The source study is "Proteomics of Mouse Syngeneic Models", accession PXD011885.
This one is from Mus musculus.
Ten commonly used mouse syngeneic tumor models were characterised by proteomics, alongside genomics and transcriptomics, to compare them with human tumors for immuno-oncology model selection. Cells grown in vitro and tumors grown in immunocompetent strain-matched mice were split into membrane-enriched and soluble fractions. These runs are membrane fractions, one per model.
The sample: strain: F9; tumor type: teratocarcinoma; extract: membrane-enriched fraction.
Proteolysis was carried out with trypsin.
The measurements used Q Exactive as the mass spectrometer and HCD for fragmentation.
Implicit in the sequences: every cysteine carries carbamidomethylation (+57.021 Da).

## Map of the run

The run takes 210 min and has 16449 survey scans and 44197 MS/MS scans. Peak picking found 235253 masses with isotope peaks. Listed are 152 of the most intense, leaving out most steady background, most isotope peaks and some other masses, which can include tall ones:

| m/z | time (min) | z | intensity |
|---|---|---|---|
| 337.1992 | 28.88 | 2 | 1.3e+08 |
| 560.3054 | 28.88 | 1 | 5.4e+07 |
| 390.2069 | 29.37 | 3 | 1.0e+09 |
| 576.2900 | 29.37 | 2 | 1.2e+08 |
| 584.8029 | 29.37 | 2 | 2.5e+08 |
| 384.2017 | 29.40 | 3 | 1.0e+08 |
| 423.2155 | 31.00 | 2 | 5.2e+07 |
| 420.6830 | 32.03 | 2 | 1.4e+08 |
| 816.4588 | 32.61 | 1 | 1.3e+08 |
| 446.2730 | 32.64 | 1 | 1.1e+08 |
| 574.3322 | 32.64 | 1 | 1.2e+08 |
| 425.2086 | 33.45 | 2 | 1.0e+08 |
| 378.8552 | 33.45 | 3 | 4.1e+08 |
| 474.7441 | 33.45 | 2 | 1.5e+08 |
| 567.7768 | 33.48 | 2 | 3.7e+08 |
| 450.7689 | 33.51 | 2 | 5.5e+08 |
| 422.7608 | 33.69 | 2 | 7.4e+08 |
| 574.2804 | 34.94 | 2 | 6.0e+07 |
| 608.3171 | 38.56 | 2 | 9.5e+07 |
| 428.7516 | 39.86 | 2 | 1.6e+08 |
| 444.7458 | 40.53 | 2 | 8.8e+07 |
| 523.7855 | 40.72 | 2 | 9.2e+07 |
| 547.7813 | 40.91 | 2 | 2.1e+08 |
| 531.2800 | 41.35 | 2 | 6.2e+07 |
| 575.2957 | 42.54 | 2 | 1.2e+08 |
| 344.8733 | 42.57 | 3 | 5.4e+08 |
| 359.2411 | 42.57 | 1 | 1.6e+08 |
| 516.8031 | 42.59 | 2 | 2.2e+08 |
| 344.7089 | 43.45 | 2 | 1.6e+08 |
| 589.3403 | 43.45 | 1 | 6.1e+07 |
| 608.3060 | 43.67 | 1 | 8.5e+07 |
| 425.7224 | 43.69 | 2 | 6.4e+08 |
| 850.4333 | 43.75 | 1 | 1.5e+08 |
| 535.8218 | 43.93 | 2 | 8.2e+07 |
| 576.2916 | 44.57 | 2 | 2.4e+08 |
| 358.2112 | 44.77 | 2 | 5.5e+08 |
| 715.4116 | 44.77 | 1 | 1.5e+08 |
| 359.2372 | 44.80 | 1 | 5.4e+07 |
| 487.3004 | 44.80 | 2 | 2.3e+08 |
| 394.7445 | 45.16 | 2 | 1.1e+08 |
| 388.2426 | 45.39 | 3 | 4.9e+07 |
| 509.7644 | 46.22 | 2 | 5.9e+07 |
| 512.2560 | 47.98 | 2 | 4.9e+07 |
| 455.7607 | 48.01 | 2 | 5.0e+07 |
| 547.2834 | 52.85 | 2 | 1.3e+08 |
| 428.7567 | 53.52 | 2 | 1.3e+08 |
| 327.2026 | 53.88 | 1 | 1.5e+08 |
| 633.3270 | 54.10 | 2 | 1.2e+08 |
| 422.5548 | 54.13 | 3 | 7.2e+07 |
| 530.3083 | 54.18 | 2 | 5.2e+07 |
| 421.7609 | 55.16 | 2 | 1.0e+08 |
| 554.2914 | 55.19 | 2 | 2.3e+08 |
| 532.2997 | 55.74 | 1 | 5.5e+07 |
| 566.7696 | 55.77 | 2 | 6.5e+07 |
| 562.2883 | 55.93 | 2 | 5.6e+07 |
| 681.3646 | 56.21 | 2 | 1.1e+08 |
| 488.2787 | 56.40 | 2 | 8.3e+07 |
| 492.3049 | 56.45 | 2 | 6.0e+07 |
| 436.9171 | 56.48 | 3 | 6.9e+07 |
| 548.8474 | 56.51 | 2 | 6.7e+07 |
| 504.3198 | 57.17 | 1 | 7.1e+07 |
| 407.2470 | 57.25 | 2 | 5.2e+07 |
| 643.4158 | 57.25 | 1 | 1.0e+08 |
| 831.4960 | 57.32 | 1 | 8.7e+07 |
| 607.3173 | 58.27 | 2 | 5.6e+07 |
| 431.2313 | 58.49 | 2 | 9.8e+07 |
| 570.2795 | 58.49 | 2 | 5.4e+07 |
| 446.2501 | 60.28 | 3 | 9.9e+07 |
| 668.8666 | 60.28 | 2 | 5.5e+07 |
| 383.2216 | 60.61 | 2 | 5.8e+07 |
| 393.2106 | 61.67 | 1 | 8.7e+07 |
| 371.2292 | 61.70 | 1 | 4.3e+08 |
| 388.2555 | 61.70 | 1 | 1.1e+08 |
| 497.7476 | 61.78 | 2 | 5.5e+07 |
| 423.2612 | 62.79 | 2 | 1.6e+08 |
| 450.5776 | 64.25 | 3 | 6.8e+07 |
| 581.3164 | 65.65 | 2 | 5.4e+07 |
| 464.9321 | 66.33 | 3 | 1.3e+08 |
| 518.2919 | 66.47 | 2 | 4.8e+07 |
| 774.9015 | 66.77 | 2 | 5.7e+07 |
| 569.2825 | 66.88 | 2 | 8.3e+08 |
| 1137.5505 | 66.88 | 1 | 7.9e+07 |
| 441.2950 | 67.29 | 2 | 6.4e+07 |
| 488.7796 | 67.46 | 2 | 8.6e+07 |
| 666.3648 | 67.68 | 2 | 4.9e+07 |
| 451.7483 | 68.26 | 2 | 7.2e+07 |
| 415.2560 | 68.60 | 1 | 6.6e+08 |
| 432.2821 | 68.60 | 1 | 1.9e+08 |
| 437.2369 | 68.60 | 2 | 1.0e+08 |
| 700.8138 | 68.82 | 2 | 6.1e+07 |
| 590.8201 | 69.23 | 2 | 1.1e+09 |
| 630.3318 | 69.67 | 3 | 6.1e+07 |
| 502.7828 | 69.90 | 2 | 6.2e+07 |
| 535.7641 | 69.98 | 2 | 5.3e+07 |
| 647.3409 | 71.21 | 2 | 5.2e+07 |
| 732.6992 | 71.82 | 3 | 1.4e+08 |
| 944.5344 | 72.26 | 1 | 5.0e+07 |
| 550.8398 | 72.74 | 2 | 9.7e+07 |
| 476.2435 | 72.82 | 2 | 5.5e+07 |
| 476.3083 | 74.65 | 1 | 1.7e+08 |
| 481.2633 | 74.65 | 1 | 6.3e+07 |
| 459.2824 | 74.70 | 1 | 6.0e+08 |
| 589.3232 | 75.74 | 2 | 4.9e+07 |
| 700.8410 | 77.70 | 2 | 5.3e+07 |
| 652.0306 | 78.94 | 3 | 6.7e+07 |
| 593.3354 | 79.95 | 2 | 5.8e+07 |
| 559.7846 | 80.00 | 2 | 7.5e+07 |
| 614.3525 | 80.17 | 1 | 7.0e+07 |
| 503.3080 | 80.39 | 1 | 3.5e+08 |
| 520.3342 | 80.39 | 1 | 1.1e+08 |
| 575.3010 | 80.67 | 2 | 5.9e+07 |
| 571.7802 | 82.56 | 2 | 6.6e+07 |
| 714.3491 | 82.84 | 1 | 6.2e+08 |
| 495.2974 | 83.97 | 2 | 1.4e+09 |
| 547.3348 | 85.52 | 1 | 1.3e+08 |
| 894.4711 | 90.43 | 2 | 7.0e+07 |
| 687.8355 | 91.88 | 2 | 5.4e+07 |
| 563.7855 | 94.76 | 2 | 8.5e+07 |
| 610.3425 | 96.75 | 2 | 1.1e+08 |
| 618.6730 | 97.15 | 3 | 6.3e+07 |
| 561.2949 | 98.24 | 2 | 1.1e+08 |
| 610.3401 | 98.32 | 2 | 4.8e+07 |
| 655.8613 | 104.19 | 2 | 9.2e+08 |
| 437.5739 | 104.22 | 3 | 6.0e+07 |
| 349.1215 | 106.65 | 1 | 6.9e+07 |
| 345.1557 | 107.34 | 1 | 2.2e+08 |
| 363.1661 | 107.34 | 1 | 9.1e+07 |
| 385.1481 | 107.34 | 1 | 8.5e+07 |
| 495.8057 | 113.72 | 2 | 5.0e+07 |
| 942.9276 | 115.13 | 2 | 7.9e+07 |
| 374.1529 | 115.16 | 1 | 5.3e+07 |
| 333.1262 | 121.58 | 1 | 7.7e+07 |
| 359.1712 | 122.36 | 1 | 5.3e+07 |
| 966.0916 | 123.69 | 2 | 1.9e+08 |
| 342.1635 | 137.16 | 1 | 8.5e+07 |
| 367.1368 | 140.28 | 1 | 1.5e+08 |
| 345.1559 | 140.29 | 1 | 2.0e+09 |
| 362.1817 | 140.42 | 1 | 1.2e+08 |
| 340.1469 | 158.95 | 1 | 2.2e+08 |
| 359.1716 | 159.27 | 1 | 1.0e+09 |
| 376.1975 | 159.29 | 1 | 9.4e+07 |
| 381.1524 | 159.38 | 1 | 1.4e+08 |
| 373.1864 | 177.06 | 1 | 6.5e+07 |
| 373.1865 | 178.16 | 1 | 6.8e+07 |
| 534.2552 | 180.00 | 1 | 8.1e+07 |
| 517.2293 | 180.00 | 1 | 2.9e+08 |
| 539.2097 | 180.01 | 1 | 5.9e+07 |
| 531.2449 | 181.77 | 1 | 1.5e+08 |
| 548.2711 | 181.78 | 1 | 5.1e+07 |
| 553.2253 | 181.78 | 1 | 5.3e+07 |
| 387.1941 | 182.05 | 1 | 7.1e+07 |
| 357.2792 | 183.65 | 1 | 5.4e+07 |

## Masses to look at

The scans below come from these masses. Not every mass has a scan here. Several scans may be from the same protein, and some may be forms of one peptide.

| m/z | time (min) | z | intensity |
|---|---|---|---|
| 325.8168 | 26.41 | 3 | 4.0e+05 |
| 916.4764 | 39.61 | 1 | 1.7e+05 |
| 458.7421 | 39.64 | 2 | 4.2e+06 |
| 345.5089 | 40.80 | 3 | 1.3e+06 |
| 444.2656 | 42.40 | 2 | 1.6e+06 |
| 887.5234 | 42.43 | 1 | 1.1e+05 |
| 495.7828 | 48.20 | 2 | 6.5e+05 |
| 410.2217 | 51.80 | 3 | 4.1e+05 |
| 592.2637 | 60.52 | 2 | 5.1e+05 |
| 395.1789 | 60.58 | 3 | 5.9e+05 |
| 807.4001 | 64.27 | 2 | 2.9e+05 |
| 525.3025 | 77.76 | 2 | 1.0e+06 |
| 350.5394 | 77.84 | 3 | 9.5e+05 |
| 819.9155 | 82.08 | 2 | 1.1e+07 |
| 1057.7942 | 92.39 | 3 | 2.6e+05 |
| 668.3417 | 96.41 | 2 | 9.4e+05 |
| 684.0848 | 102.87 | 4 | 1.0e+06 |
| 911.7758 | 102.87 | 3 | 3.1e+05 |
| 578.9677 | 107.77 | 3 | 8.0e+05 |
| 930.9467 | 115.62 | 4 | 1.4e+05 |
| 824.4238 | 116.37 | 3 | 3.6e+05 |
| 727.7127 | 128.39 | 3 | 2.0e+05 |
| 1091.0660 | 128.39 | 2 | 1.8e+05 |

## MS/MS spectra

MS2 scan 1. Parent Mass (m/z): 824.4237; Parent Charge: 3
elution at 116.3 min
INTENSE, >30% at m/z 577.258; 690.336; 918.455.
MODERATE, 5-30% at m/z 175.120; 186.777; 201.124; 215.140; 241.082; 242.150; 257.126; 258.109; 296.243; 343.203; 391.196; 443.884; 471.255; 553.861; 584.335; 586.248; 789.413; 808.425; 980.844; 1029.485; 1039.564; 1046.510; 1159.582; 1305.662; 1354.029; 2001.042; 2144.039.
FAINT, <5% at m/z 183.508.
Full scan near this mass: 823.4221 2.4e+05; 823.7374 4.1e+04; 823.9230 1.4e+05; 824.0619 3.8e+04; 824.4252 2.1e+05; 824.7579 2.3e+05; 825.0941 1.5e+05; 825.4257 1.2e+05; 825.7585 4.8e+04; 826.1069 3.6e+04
Annotated peaks: y1 +R 175.120, y3 +TD 391.196, y5 +GE 577.258, y6 +L 690.336, y7 +V 789.413, y8 +E 918.455, y9 +Q 1046.510, y10 +L 1159.582, b2 +TL 215.140, b3 +Q 343.203, b4 +Q 471.255, b5 +L 584.335, y9-NH3 1029.485, int(LQ) 242.150, int(QQ) 257.126, int(QE) 258.109
First choice: TLQQLQQQSQELQEVLGETDR
Conf.: 0.99
Protein: V-type proton ATPase subunit a (Tcirg1, Q91W06)

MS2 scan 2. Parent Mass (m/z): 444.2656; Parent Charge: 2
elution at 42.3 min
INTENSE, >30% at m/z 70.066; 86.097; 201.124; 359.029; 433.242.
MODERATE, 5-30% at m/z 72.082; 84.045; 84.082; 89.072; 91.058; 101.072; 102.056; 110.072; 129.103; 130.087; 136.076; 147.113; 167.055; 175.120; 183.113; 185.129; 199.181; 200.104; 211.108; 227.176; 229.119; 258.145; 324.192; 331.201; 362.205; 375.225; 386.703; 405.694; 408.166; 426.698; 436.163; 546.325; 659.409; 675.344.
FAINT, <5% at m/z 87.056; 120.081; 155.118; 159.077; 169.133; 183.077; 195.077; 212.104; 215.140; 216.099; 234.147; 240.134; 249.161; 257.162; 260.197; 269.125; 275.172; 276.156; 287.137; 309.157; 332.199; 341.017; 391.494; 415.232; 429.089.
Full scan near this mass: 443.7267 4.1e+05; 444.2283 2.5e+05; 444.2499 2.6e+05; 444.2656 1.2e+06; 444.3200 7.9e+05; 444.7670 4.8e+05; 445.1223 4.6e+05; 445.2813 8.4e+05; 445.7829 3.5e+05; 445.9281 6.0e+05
Annotated peaks: y1 +K 147.113, y2 +Q 275.172, y3 +S 362.205, y4 +A 433.242, y5 +L 546.325, y6 +L 659.409, b2 +EV 229.119, y1-H2O 129.103, y1-NH3 130.087, y2-H2O 257.162, y2-NH3 258.145, y4-H2O 415.232, b2-H2O 211.108, b3-H2O 324.192, a1 102.056, a2 201.124, int(AS) 159.077, int(LA) 185.129, int(LL-CO) 199.181, int(SQ) 216.099, int(LL) 227.176, int(ASQ-H2O) 269.125, int(ASQ) 287.137, imm(V) 72.082, imm(E-H2O) 84.045, imm(K-NH3) 84.082, imm(L/I) 86.097, imm(Q) 101.072
First choice: EVLLASQK
Conf.: 0.99
Protein: Small ribosomal subunit protein bS16m (Mrps16, Q9CPX7)

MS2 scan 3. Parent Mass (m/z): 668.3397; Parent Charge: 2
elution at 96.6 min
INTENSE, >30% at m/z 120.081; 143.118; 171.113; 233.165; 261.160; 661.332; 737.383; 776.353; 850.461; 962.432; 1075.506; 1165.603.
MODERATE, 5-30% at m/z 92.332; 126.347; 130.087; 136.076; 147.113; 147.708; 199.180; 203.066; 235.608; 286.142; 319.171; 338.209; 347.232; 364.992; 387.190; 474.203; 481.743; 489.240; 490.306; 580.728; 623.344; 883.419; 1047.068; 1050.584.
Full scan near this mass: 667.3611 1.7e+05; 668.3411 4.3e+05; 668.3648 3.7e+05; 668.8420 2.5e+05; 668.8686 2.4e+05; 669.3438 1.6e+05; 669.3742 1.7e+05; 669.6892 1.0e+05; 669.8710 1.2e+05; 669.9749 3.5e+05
Annotated peaks: y4 489.240, y6 +TA 661.332, y7 +D 776.353, y8 +W 962.432, y9 +I 1075.506, b2 +FL 261.160, a2 233.165, imm(F) 120.081
First choice: FLIWDTAGQER
Conf.: 0.99
Protein: Ras-related protein Rab-22A (Rab22a, P35285) (or a close relative)
Another precursor seems to contribute: AVDSLLNFETVK, 2+, precursor 668.36. Ions: y1 147.113, b2 171.113, b3 286.142, y5 623.344, y6 737.383, y7 850.461, y9 1050.584, y10 1165.603

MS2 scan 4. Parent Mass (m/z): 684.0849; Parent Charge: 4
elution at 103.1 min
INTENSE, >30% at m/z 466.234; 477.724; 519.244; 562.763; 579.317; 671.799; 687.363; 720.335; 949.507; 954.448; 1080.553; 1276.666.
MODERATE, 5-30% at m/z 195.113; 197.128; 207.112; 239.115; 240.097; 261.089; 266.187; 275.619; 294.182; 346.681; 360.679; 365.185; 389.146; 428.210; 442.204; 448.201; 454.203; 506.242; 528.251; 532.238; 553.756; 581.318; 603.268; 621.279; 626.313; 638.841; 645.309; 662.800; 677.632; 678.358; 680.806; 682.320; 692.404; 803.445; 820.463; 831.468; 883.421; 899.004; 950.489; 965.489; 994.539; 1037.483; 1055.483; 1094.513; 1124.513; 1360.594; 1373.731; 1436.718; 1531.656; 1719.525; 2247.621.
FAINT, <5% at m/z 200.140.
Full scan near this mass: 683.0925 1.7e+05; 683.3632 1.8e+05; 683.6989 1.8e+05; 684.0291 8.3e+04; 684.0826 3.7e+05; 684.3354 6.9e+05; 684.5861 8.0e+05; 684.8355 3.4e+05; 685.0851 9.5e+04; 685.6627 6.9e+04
Annotated peaks: y3 +SMK 365.185, y4 +T 466.234, y5 +I 579.317, y6 +I 692.404, y7 +Q 820.463, y8 +E 949.507, y9 +M 1080.553, y11 +PV 1276.666, y11++ 638.841, y12 +P 1373.731, y12++ 687.363, b2 +TH 239.115, b5++ +SHS 275.619, b6 +A 621.279, b7 +V 720.335, b7++ 360.679, b8 +Y 883.421, b8++ 442.204, b9 +A 954.448, b9++ 477.724, b10 +T 1055.483, b10++ 528.251, b13 +SMS 1360.594, b13++ 680.806, b13+++ 454.203, y7-NH3 803.445, y12-H2O++ 678.358, b6-H2O 603.268, b10-H2O 1037.483, b10-H2O++ 519.244, b11-H2O 1124.513, b11-H2O++ 562.763, b13-H2O++ 671.799, int(PP) 195.113, int(PV) 197.128, int(ME) 261.089, int(PPV) 294.182
First choice: THSHSAVYATSMSPPVMEQIITSMK
Conf.: 0.99
Protein: Serine palmitoyltransferase 2 (Sptlc2, P97363)

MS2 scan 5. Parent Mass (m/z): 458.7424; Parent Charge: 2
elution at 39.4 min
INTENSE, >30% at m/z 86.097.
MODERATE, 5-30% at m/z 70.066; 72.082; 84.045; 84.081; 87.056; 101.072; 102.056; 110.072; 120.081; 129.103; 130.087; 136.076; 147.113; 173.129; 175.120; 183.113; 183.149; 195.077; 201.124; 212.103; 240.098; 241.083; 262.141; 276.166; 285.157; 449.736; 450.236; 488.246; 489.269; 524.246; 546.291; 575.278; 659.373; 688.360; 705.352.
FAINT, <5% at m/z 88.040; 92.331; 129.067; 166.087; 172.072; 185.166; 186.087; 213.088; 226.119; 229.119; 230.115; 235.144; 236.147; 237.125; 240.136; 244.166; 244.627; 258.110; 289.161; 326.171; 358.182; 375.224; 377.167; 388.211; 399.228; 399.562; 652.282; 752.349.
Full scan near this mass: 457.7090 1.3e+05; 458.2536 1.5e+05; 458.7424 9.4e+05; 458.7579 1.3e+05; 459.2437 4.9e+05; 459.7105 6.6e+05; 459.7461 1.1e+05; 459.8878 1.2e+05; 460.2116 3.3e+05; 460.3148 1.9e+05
Annotated peaks: y1 +K 147.113, y2 +D 262.141, y3 +L 375.224, y4 +N 489.269, y5 +G 546.291, y6 +I 659.373, b2 +QE 258.110, y1-H2O 129.103, y1-NH3 130.087, b2-H2O 240.098, b2-NH3 241.083, b5-H2O 524.246, a1 101.072, a2 230.115, parent-H2O++ 449.736, int(GN) 172.072, int(LD-CO) 201.124, int(LD) 229.119, int(IGN) 285.157, imm(E-H2O) 84.045, imm(K-NH3) 84.081, imm(L/I) 86.097, imm(N) 87.056, imm(D) 88.040, imm(E) 102.056, parent-H2O++ M+1 450.236
First choice: QEIGNLDK
Conf.: 0.99
Protein: Serine palmitoyltransferase 2 (Sptlc2, P97363)

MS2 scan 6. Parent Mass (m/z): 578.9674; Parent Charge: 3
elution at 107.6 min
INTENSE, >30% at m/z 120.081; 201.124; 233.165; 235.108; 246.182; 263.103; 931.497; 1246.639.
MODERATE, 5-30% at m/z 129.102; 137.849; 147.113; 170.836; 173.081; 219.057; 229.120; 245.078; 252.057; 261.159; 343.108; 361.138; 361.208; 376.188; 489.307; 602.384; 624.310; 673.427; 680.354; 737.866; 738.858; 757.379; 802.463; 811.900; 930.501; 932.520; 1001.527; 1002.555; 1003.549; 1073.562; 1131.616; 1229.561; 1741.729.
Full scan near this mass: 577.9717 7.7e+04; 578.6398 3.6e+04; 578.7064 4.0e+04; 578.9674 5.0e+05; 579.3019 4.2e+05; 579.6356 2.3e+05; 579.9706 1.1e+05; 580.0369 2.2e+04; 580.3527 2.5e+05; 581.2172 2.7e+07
Annotated peaks: y1 +K 147.113, y2 +V 246.182, y3 +D 361.208, y4 +K 489.307, y5 +I 602.384, y6 +A 673.427, y7 +E 802.463, y8 +E 931.497, y9 +A 1002.555, y11 +DE 1246.639, y12++ +I 680.354, y13++ +D 737.866, b2 +IF 261.159, b3 +D 376.188, y1-H2O 129.102, a2 233.165, int(DI-CO) 201.124, int(DI) 229.120, int(FD-CO) 235.108, int(DE) 245.078, int(FD) 263.103, imm(F) 120.081
First choice: IFDIDEAEEAIKDVK
Conf.: 0.99
Protein: Eukaryotic translation initiation factor 2 subunit 2 (Eif2s2, Q99L45)

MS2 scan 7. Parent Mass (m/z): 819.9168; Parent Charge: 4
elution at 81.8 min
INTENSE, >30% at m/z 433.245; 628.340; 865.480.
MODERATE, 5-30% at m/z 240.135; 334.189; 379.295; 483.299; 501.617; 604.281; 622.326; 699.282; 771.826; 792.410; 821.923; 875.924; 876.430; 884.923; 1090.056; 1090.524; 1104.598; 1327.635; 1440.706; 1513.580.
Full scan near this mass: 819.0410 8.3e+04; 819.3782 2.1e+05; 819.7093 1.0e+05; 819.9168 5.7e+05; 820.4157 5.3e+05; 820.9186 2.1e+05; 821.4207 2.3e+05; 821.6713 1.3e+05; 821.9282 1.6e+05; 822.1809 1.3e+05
Annotated peaks: -
First choice: unidentified

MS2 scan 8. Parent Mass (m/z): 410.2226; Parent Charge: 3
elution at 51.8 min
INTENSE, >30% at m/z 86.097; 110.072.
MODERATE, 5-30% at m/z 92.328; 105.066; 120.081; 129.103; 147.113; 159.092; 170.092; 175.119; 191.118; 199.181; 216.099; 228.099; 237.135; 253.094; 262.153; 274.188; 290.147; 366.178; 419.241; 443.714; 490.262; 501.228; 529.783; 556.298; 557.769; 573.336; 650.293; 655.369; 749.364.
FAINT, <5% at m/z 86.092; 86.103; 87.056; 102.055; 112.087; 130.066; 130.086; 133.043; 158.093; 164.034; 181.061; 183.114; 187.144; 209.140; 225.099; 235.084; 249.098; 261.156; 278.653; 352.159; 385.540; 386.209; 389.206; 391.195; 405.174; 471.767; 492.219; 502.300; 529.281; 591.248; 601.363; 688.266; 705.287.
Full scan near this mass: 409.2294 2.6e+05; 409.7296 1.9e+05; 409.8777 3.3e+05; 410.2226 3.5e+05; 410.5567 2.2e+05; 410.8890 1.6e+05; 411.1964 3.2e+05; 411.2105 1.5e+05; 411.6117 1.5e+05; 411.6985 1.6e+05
Annotated peaks: y1 +R 175.119, y3 +PF 419.241, y4 +H 556.298, y4++ 278.653, y5 +V 655.369, b2 +SQ 216.099, y1-NH3 158.093, int(VH-CO) 209.140, int(VH) 237.135, imm(L/I) 86.097, imm(H) 110.072, imm(R-NH3) 112.087, imm(F) 120.081
First choice: SQGSTLVHPFR
Conf.: 0.99
Protein: Nucleolar protein 14 (Nop14, Q8R3N1)
Another precursor seems to contribute: LLDHVCVESR, 3+, precursor 409.88. Ions: y2 262.153, y3 391.195, y4 490.262, y5 650.293, y6 749.364

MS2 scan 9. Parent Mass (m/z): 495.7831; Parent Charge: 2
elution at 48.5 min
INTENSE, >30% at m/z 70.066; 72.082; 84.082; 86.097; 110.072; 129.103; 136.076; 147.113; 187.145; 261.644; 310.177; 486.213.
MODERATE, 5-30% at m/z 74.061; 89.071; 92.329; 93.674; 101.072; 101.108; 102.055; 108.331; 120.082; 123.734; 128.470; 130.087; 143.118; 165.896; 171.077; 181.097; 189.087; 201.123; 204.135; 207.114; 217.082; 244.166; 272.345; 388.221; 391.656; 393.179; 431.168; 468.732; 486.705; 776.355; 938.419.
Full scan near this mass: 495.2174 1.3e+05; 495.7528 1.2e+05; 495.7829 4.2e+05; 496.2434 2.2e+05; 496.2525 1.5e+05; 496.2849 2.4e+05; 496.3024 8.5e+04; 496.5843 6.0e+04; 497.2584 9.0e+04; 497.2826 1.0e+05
Annotated peaks: -
First choice: unassigned

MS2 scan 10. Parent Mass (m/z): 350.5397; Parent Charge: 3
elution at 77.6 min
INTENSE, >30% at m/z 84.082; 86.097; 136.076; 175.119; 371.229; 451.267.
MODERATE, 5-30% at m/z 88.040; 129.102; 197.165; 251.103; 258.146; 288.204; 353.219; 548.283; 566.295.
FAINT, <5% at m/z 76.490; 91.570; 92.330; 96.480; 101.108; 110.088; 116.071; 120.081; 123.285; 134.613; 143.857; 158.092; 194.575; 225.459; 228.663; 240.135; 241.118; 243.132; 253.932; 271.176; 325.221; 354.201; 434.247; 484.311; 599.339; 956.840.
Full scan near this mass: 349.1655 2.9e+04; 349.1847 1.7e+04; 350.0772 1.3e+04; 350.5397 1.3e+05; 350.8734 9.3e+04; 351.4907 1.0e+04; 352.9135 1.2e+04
Annotated peaks: y1 +R 175.119, y2 +L 288.204, y3 +Y 451.267, y4 +D 566.295, b2 +KE 258.146, b3 +L 371.229, b4 +I 484.311, b5 +D 599.339, y1-NH3 158.092, y2-NH3 271.176, y3-NH3 434.247, y4-H2O 548.283, b2-H2O 240.135, b2-NH3 241.118, b3-H2O 353.219, b3-NH3 354.201, a1 101.108, int(EL) 243.132, imm(K-NH3) 84.082, imm(L/I) 86.097, imm(D) 88.040, imm(Y) 136.076
First choice: KELIDYLR
Conf.: 0.99
Protein: Serine palmitoyltransferase 2 (Sptlc2, P97363)

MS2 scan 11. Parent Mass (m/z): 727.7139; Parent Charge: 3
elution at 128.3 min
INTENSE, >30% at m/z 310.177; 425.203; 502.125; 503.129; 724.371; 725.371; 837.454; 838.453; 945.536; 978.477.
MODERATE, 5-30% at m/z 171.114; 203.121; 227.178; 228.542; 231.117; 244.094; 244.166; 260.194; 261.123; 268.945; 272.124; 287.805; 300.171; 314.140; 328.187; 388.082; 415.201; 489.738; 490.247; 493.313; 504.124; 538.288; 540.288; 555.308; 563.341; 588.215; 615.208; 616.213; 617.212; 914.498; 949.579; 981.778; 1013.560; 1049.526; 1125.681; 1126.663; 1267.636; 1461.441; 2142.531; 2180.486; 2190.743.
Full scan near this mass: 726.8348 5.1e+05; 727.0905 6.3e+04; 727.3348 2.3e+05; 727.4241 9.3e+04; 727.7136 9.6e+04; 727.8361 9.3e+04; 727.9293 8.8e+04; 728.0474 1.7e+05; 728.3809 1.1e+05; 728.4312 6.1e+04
Annotated peaks: y2 +LK 260.194, y8 978.477, y8++ 489.738, y9 +A 1049.526, y11 +FA 1267.636, b2 +AV 171.114, b6 555.308, b9 +PYV 914.498
First choice: AVAAELPYVFAAPESFEELK
Conf.: 0.90
Protein: Nucleolar protein 14 (Nop14, Q8R3N1)

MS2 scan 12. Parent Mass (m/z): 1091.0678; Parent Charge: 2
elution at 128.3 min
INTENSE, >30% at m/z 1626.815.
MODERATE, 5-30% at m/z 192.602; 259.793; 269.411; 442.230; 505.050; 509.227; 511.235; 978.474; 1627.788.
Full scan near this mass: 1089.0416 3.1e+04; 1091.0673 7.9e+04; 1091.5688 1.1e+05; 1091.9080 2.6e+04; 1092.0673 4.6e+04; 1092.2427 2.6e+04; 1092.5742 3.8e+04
Annotated peaks: y8 978.474, y14 1626.815, b5 442.230
First choice: AVAAELPYVFAAPESFEELK
Conf.: 0.60
Also possible: none of these [0.40]
Protein: Nucleolar protein 14 (Nop14, Q8R3N1), if the peptide is right

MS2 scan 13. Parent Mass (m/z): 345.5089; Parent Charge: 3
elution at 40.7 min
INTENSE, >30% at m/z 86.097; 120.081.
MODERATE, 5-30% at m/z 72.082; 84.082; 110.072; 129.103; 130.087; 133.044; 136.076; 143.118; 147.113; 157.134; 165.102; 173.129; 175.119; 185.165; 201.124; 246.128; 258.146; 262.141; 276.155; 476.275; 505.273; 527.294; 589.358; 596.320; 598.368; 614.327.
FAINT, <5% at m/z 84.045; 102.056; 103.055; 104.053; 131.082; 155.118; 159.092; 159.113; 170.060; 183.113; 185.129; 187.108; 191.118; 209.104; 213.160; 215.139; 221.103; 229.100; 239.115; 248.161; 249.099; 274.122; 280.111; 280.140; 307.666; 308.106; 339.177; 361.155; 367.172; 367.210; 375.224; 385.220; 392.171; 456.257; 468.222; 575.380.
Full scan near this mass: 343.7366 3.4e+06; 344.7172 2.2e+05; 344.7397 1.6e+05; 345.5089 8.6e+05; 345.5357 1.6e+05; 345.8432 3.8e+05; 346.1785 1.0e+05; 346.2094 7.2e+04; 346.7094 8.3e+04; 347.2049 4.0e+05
Annotated peaks: y1 +K 147.113, y2 +T 248.161, y3 +H 385.220, y4 +A 456.257, y5 +A 527.294, y6 +S 614.327, y6++ 307.666, b2 +FC 308.106, y1-H2O 129.103, y1-NH3 130.087, y3-H2O 367.210, y6-H2O 596.320, a2 280.111, int(LS-CO) 173.129, int(LS-H2O) 183.113, int(LS) 201.124, int(AH) 209.104, int(HT-H2O) 221.103, int(HT) 239.115, int(CL-CO) 246.128, int(CL) 274.122, int(AAH) 280.140, int(CLS) 361.155, int(SAAH) 367.172, imm(K-NH3) 84.082, imm(L/I) 86.097, imm(H) 110.072, imm(F) 120.081, imm(C(cam)) 133.044
First choice: FCLSAAHTK
Conf.: 0.99
Protein: Serine palmitoyltransferase 2 (Sptlc2, P97363)

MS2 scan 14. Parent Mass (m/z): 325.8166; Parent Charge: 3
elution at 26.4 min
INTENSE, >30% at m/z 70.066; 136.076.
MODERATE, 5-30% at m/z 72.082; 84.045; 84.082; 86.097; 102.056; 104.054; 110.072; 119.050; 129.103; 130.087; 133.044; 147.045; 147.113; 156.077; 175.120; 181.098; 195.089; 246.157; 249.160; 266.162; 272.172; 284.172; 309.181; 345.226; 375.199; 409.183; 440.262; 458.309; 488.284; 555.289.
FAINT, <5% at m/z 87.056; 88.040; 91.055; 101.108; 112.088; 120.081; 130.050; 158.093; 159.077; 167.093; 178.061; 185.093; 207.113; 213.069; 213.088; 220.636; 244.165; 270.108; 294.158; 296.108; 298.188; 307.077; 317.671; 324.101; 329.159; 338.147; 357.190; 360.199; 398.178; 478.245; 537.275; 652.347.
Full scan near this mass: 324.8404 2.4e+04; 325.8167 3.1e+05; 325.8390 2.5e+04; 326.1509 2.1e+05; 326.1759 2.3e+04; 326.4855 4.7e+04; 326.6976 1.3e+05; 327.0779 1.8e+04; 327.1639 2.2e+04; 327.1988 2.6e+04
Annotated peaks: y1 +K 147.113, y2 +H 284.172, y4 +GV 440.262, y4++ 220.636, y5 +D 555.289, y6 +P 652.347, b2 +YC 324.101, y1-H2O 129.103, y1-NH3 130.087, y2-H2O 266.162, y5-H2O 537.275, y6-H2O++ 317.671, y7-NH3++ 398.178, a2 296.108, int(PD-CO) 185.093, int(PD) 213.088, int(PDG) 270.108, int(GVH) 294.158, int(DGVH) 409.183, imm(P) 70.066, imm(V) 72.082, imm(K-NH3) 84.082, imm(D) 88.040, imm(K) 101.108, imm(H) 110.072, imm(C(cam)) 133.044, imm(Y) 136.076
First choice: YCPDGVHK
Conf.: 0.98
Protein: Serine/threonine-protein kinase VRK1 (Vrk1, Q80X41)

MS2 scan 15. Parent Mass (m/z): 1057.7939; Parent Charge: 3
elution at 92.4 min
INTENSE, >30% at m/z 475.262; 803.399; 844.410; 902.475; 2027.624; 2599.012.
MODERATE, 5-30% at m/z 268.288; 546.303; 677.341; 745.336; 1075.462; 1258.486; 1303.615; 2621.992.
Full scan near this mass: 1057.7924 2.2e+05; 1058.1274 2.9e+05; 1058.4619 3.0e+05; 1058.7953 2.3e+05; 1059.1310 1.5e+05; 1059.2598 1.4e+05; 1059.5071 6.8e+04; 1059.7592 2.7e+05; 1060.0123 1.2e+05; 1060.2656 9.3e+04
Annotated peaks: y4 475.262, y5 +A 546.303, y7 +QE 803.399, y8 +V 902.475, b7 745.336, b8 +V 844.410, b10 +CA 1075.462
First choice: KEAEESAVCAVEDMECSDTQVQEAAQTR
Conf.: 0.90
Protein: Serine/threonine-protein kinase VRK1 (Vrk1, Q80X41)

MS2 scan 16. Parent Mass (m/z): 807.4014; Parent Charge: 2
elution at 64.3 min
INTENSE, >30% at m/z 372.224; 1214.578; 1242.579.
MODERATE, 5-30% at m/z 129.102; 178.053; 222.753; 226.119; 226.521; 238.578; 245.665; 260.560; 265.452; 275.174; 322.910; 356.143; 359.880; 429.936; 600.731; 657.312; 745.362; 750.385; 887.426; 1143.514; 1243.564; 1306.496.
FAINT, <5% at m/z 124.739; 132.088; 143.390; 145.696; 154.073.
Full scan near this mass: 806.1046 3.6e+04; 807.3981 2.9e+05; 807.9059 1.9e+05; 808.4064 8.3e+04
Annotated peaks: y3 +GAK 275.174, y4 +P 372.224, b9 1143.514, b10 +V 1242.579, y1-H2O 129.102, a10 1214.578, int(PGA) 226.119
First choice: DNWNRPICSVPGAK
Conf.: 0.60
Also possible: none of these [0.40]
Protein: Serine palmitoyltransferase 2 (Sptlc2, P97363), if the peptide is right

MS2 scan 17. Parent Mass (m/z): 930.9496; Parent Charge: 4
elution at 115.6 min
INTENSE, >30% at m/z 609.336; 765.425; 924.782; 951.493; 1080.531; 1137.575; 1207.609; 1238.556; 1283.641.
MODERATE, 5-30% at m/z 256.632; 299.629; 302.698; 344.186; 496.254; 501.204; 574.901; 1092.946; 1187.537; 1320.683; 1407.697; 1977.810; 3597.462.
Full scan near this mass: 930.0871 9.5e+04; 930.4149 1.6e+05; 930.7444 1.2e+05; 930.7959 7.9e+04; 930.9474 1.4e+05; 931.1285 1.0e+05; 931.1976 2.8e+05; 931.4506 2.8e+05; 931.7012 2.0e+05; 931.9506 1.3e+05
Annotated peaks: y4 496.254, y5 +L 609.336, y7 +GV 765.425, y9 +GE 951.493, y11 +QQ 1207.609, y12 +L 1320.683, b3 +LET 344.186
First choice: LETMQTAESESAMESHSLLNPNLQQGEGVLSSFR
Conf.: 0.60
Also possible: none of these [0.40]
Protein: Ankyrin repeat domain-containing protein 46 (Ankrd46, Q8BTZ5), if the peptide is right

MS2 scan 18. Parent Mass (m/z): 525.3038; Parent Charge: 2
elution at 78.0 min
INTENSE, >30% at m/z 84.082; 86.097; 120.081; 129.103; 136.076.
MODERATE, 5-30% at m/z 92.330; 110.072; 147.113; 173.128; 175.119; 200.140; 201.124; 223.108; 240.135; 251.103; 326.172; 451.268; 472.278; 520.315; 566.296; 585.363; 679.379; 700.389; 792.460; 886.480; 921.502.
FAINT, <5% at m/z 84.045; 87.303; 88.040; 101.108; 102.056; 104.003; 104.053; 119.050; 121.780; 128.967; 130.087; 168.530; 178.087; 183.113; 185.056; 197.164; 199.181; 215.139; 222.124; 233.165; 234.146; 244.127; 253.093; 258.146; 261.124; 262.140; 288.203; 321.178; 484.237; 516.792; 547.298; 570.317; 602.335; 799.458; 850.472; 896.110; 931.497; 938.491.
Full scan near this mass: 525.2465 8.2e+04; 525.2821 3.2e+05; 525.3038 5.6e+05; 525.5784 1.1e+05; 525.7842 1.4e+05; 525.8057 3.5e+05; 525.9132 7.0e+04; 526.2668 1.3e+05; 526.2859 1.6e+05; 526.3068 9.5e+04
Same neutral mass as scan 10, at another charge and at about the same time. Shared peaks include scan 10's b2, y1, y2, y3 and y4.
Annotated peaks: y1 +R 175.119, y2 +L 288.203, y3 +Y 451.268, y4 +D 566.296, y5 +I 679.379, y6 +L 792.460, y7 +E 921.502, b2 +KE 258.146, b2-H2O 240.135, b4-NH3++ 234.146, a1 101.108, parent-NH3++ 516.792, imm(E-H2O) 84.045, imm(K-NH3) 84.082, imm(L/I) 86.097, imm(D) 88.040, imm(E) 102.056, imm(Y) 136.076
First choice: KELIDYLR
Conf.: 0.99
Protein: Serine palmitoyltransferase 2 (Sptlc2, P97363)
Another precursor seems to contribute: YSVDIPLDK, 2+, precursor 525.28. Ions: y1 147.113, b2 251.103, y2 262.140, y4 472.278, y5 585.363, y6 700.389, y7 799.458

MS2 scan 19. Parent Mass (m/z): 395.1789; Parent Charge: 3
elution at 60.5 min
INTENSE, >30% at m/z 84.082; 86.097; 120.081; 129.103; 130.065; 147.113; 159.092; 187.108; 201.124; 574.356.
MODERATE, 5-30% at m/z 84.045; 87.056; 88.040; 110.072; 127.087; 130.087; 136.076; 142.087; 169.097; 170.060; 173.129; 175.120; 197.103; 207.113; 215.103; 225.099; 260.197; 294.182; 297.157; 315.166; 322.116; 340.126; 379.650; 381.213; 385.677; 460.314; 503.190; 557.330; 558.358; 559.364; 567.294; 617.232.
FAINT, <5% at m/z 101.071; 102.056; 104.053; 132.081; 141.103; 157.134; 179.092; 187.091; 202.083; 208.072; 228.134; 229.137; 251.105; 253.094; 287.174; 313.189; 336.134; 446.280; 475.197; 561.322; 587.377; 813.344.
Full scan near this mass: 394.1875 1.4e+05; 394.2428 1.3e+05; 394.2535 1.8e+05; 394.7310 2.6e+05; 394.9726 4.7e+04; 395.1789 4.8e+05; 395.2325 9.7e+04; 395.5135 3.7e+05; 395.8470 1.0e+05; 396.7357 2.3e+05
Annotated peaks: y1 +K 147.113, y2 +F 294.182, y3 +S 381.213, y4 +W 567.294, b2 +SH 225.099, b3 +D 340.126, b4 +Y 503.190, b5 +N 617.232, y1-H2O 129.103, y1-NH3 130.087, b3-H2O 322.116, a2 197.103, a4 475.197, imm(K-NH3) 84.082, imm(N) 87.056, imm(D) 88.040, imm(H) 110.072, imm(F) 120.081, imm(Y) 136.076, imm(W) 159.092
First choice: SHDYNWSFK
Conf.: 0.99
Protein: Serine palmitoyltransferase 2 (Sptlc2, P97363)

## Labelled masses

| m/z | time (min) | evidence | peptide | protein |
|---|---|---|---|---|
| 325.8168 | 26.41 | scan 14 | YCPDGVHK | Vrk1 |
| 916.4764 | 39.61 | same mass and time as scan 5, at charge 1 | QEIGNLDK | Sptlc2 |
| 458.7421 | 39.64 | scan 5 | QEIGNLDK | Sptlc2 |
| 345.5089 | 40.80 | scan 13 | FCLSAAHTK | Sptlc2 |
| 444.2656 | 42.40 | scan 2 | EVLLASQK | Mrps16 |
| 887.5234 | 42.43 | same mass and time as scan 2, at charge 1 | EVLLASQK | Mrps16 |
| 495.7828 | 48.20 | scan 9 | unknown | - |
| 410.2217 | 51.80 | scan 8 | SQGSTLVHPFR | Nop14 |
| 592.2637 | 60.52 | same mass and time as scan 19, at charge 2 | SHDYNWSFK | Sptlc2 |
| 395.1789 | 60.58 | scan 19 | SHDYNWSFK | Sptlc2 |
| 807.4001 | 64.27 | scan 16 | DNWNRPICSVPGAK (uncertain) | Sptlc2, if the peptide is right |
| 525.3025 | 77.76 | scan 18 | KELIDYLR | Sptlc2 |
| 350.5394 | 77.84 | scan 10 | KELIDYLR | Sptlc2 |
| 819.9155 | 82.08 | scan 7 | unknown | - |
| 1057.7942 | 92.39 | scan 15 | KEAEESAVCAVEDMECSDTQVQEAAQTR | Vrk1 |
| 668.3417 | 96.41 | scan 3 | FLIWDTAGQER | Rab22a (or a close relative) |
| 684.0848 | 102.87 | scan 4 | THSHSAVYATSMSPPVMEQIITSMK | Sptlc2 |
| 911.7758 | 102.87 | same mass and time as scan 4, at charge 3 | THSHSAVYATSMSPPVMEQIITSMK | Sptlc2 |
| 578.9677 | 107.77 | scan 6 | IFDIDEAEEAIKDVK | Eif2s2 |
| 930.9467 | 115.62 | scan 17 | LETMQTAESESAMESHSLLNPNLQQGEGVLSSFR (uncertain) | Ankrd46, if the peptide is right |
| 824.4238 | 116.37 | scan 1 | TLQQLQQQSQELQEVLGETDR | Tcirg1 |
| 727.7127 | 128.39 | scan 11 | AVAAELPYVFAAPESFEELK | Nop14 |
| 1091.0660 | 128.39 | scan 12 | AVAAELPYVFAAPESFEELK (uncertain) | Nop14, if the peptide is right |

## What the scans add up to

- Scans 4, 5, 10, 13, 18 and 19: 5 peptides of Serine palmitoyltransferase 2 (Sptlc2, P97363). These scans cover residues 151-159, 206-213, 390-422 and 508-516 of its 560 residues. Scan 16 may belong here too.
- Scans 8 and 11: 2 peptides of Nucleolar protein 14 (Nop14, Q8R3N1). These scans cover residues 420-439 and 632-642 of its 860 residues. Scan 12 may belong here too.
- Scans 14 and 15: 2 peptides of Serine/threonine-protein kinase VRK1 (Vrk1, Q80X41). These scans cover residues 204-211 and 360-387 of its 440 residues.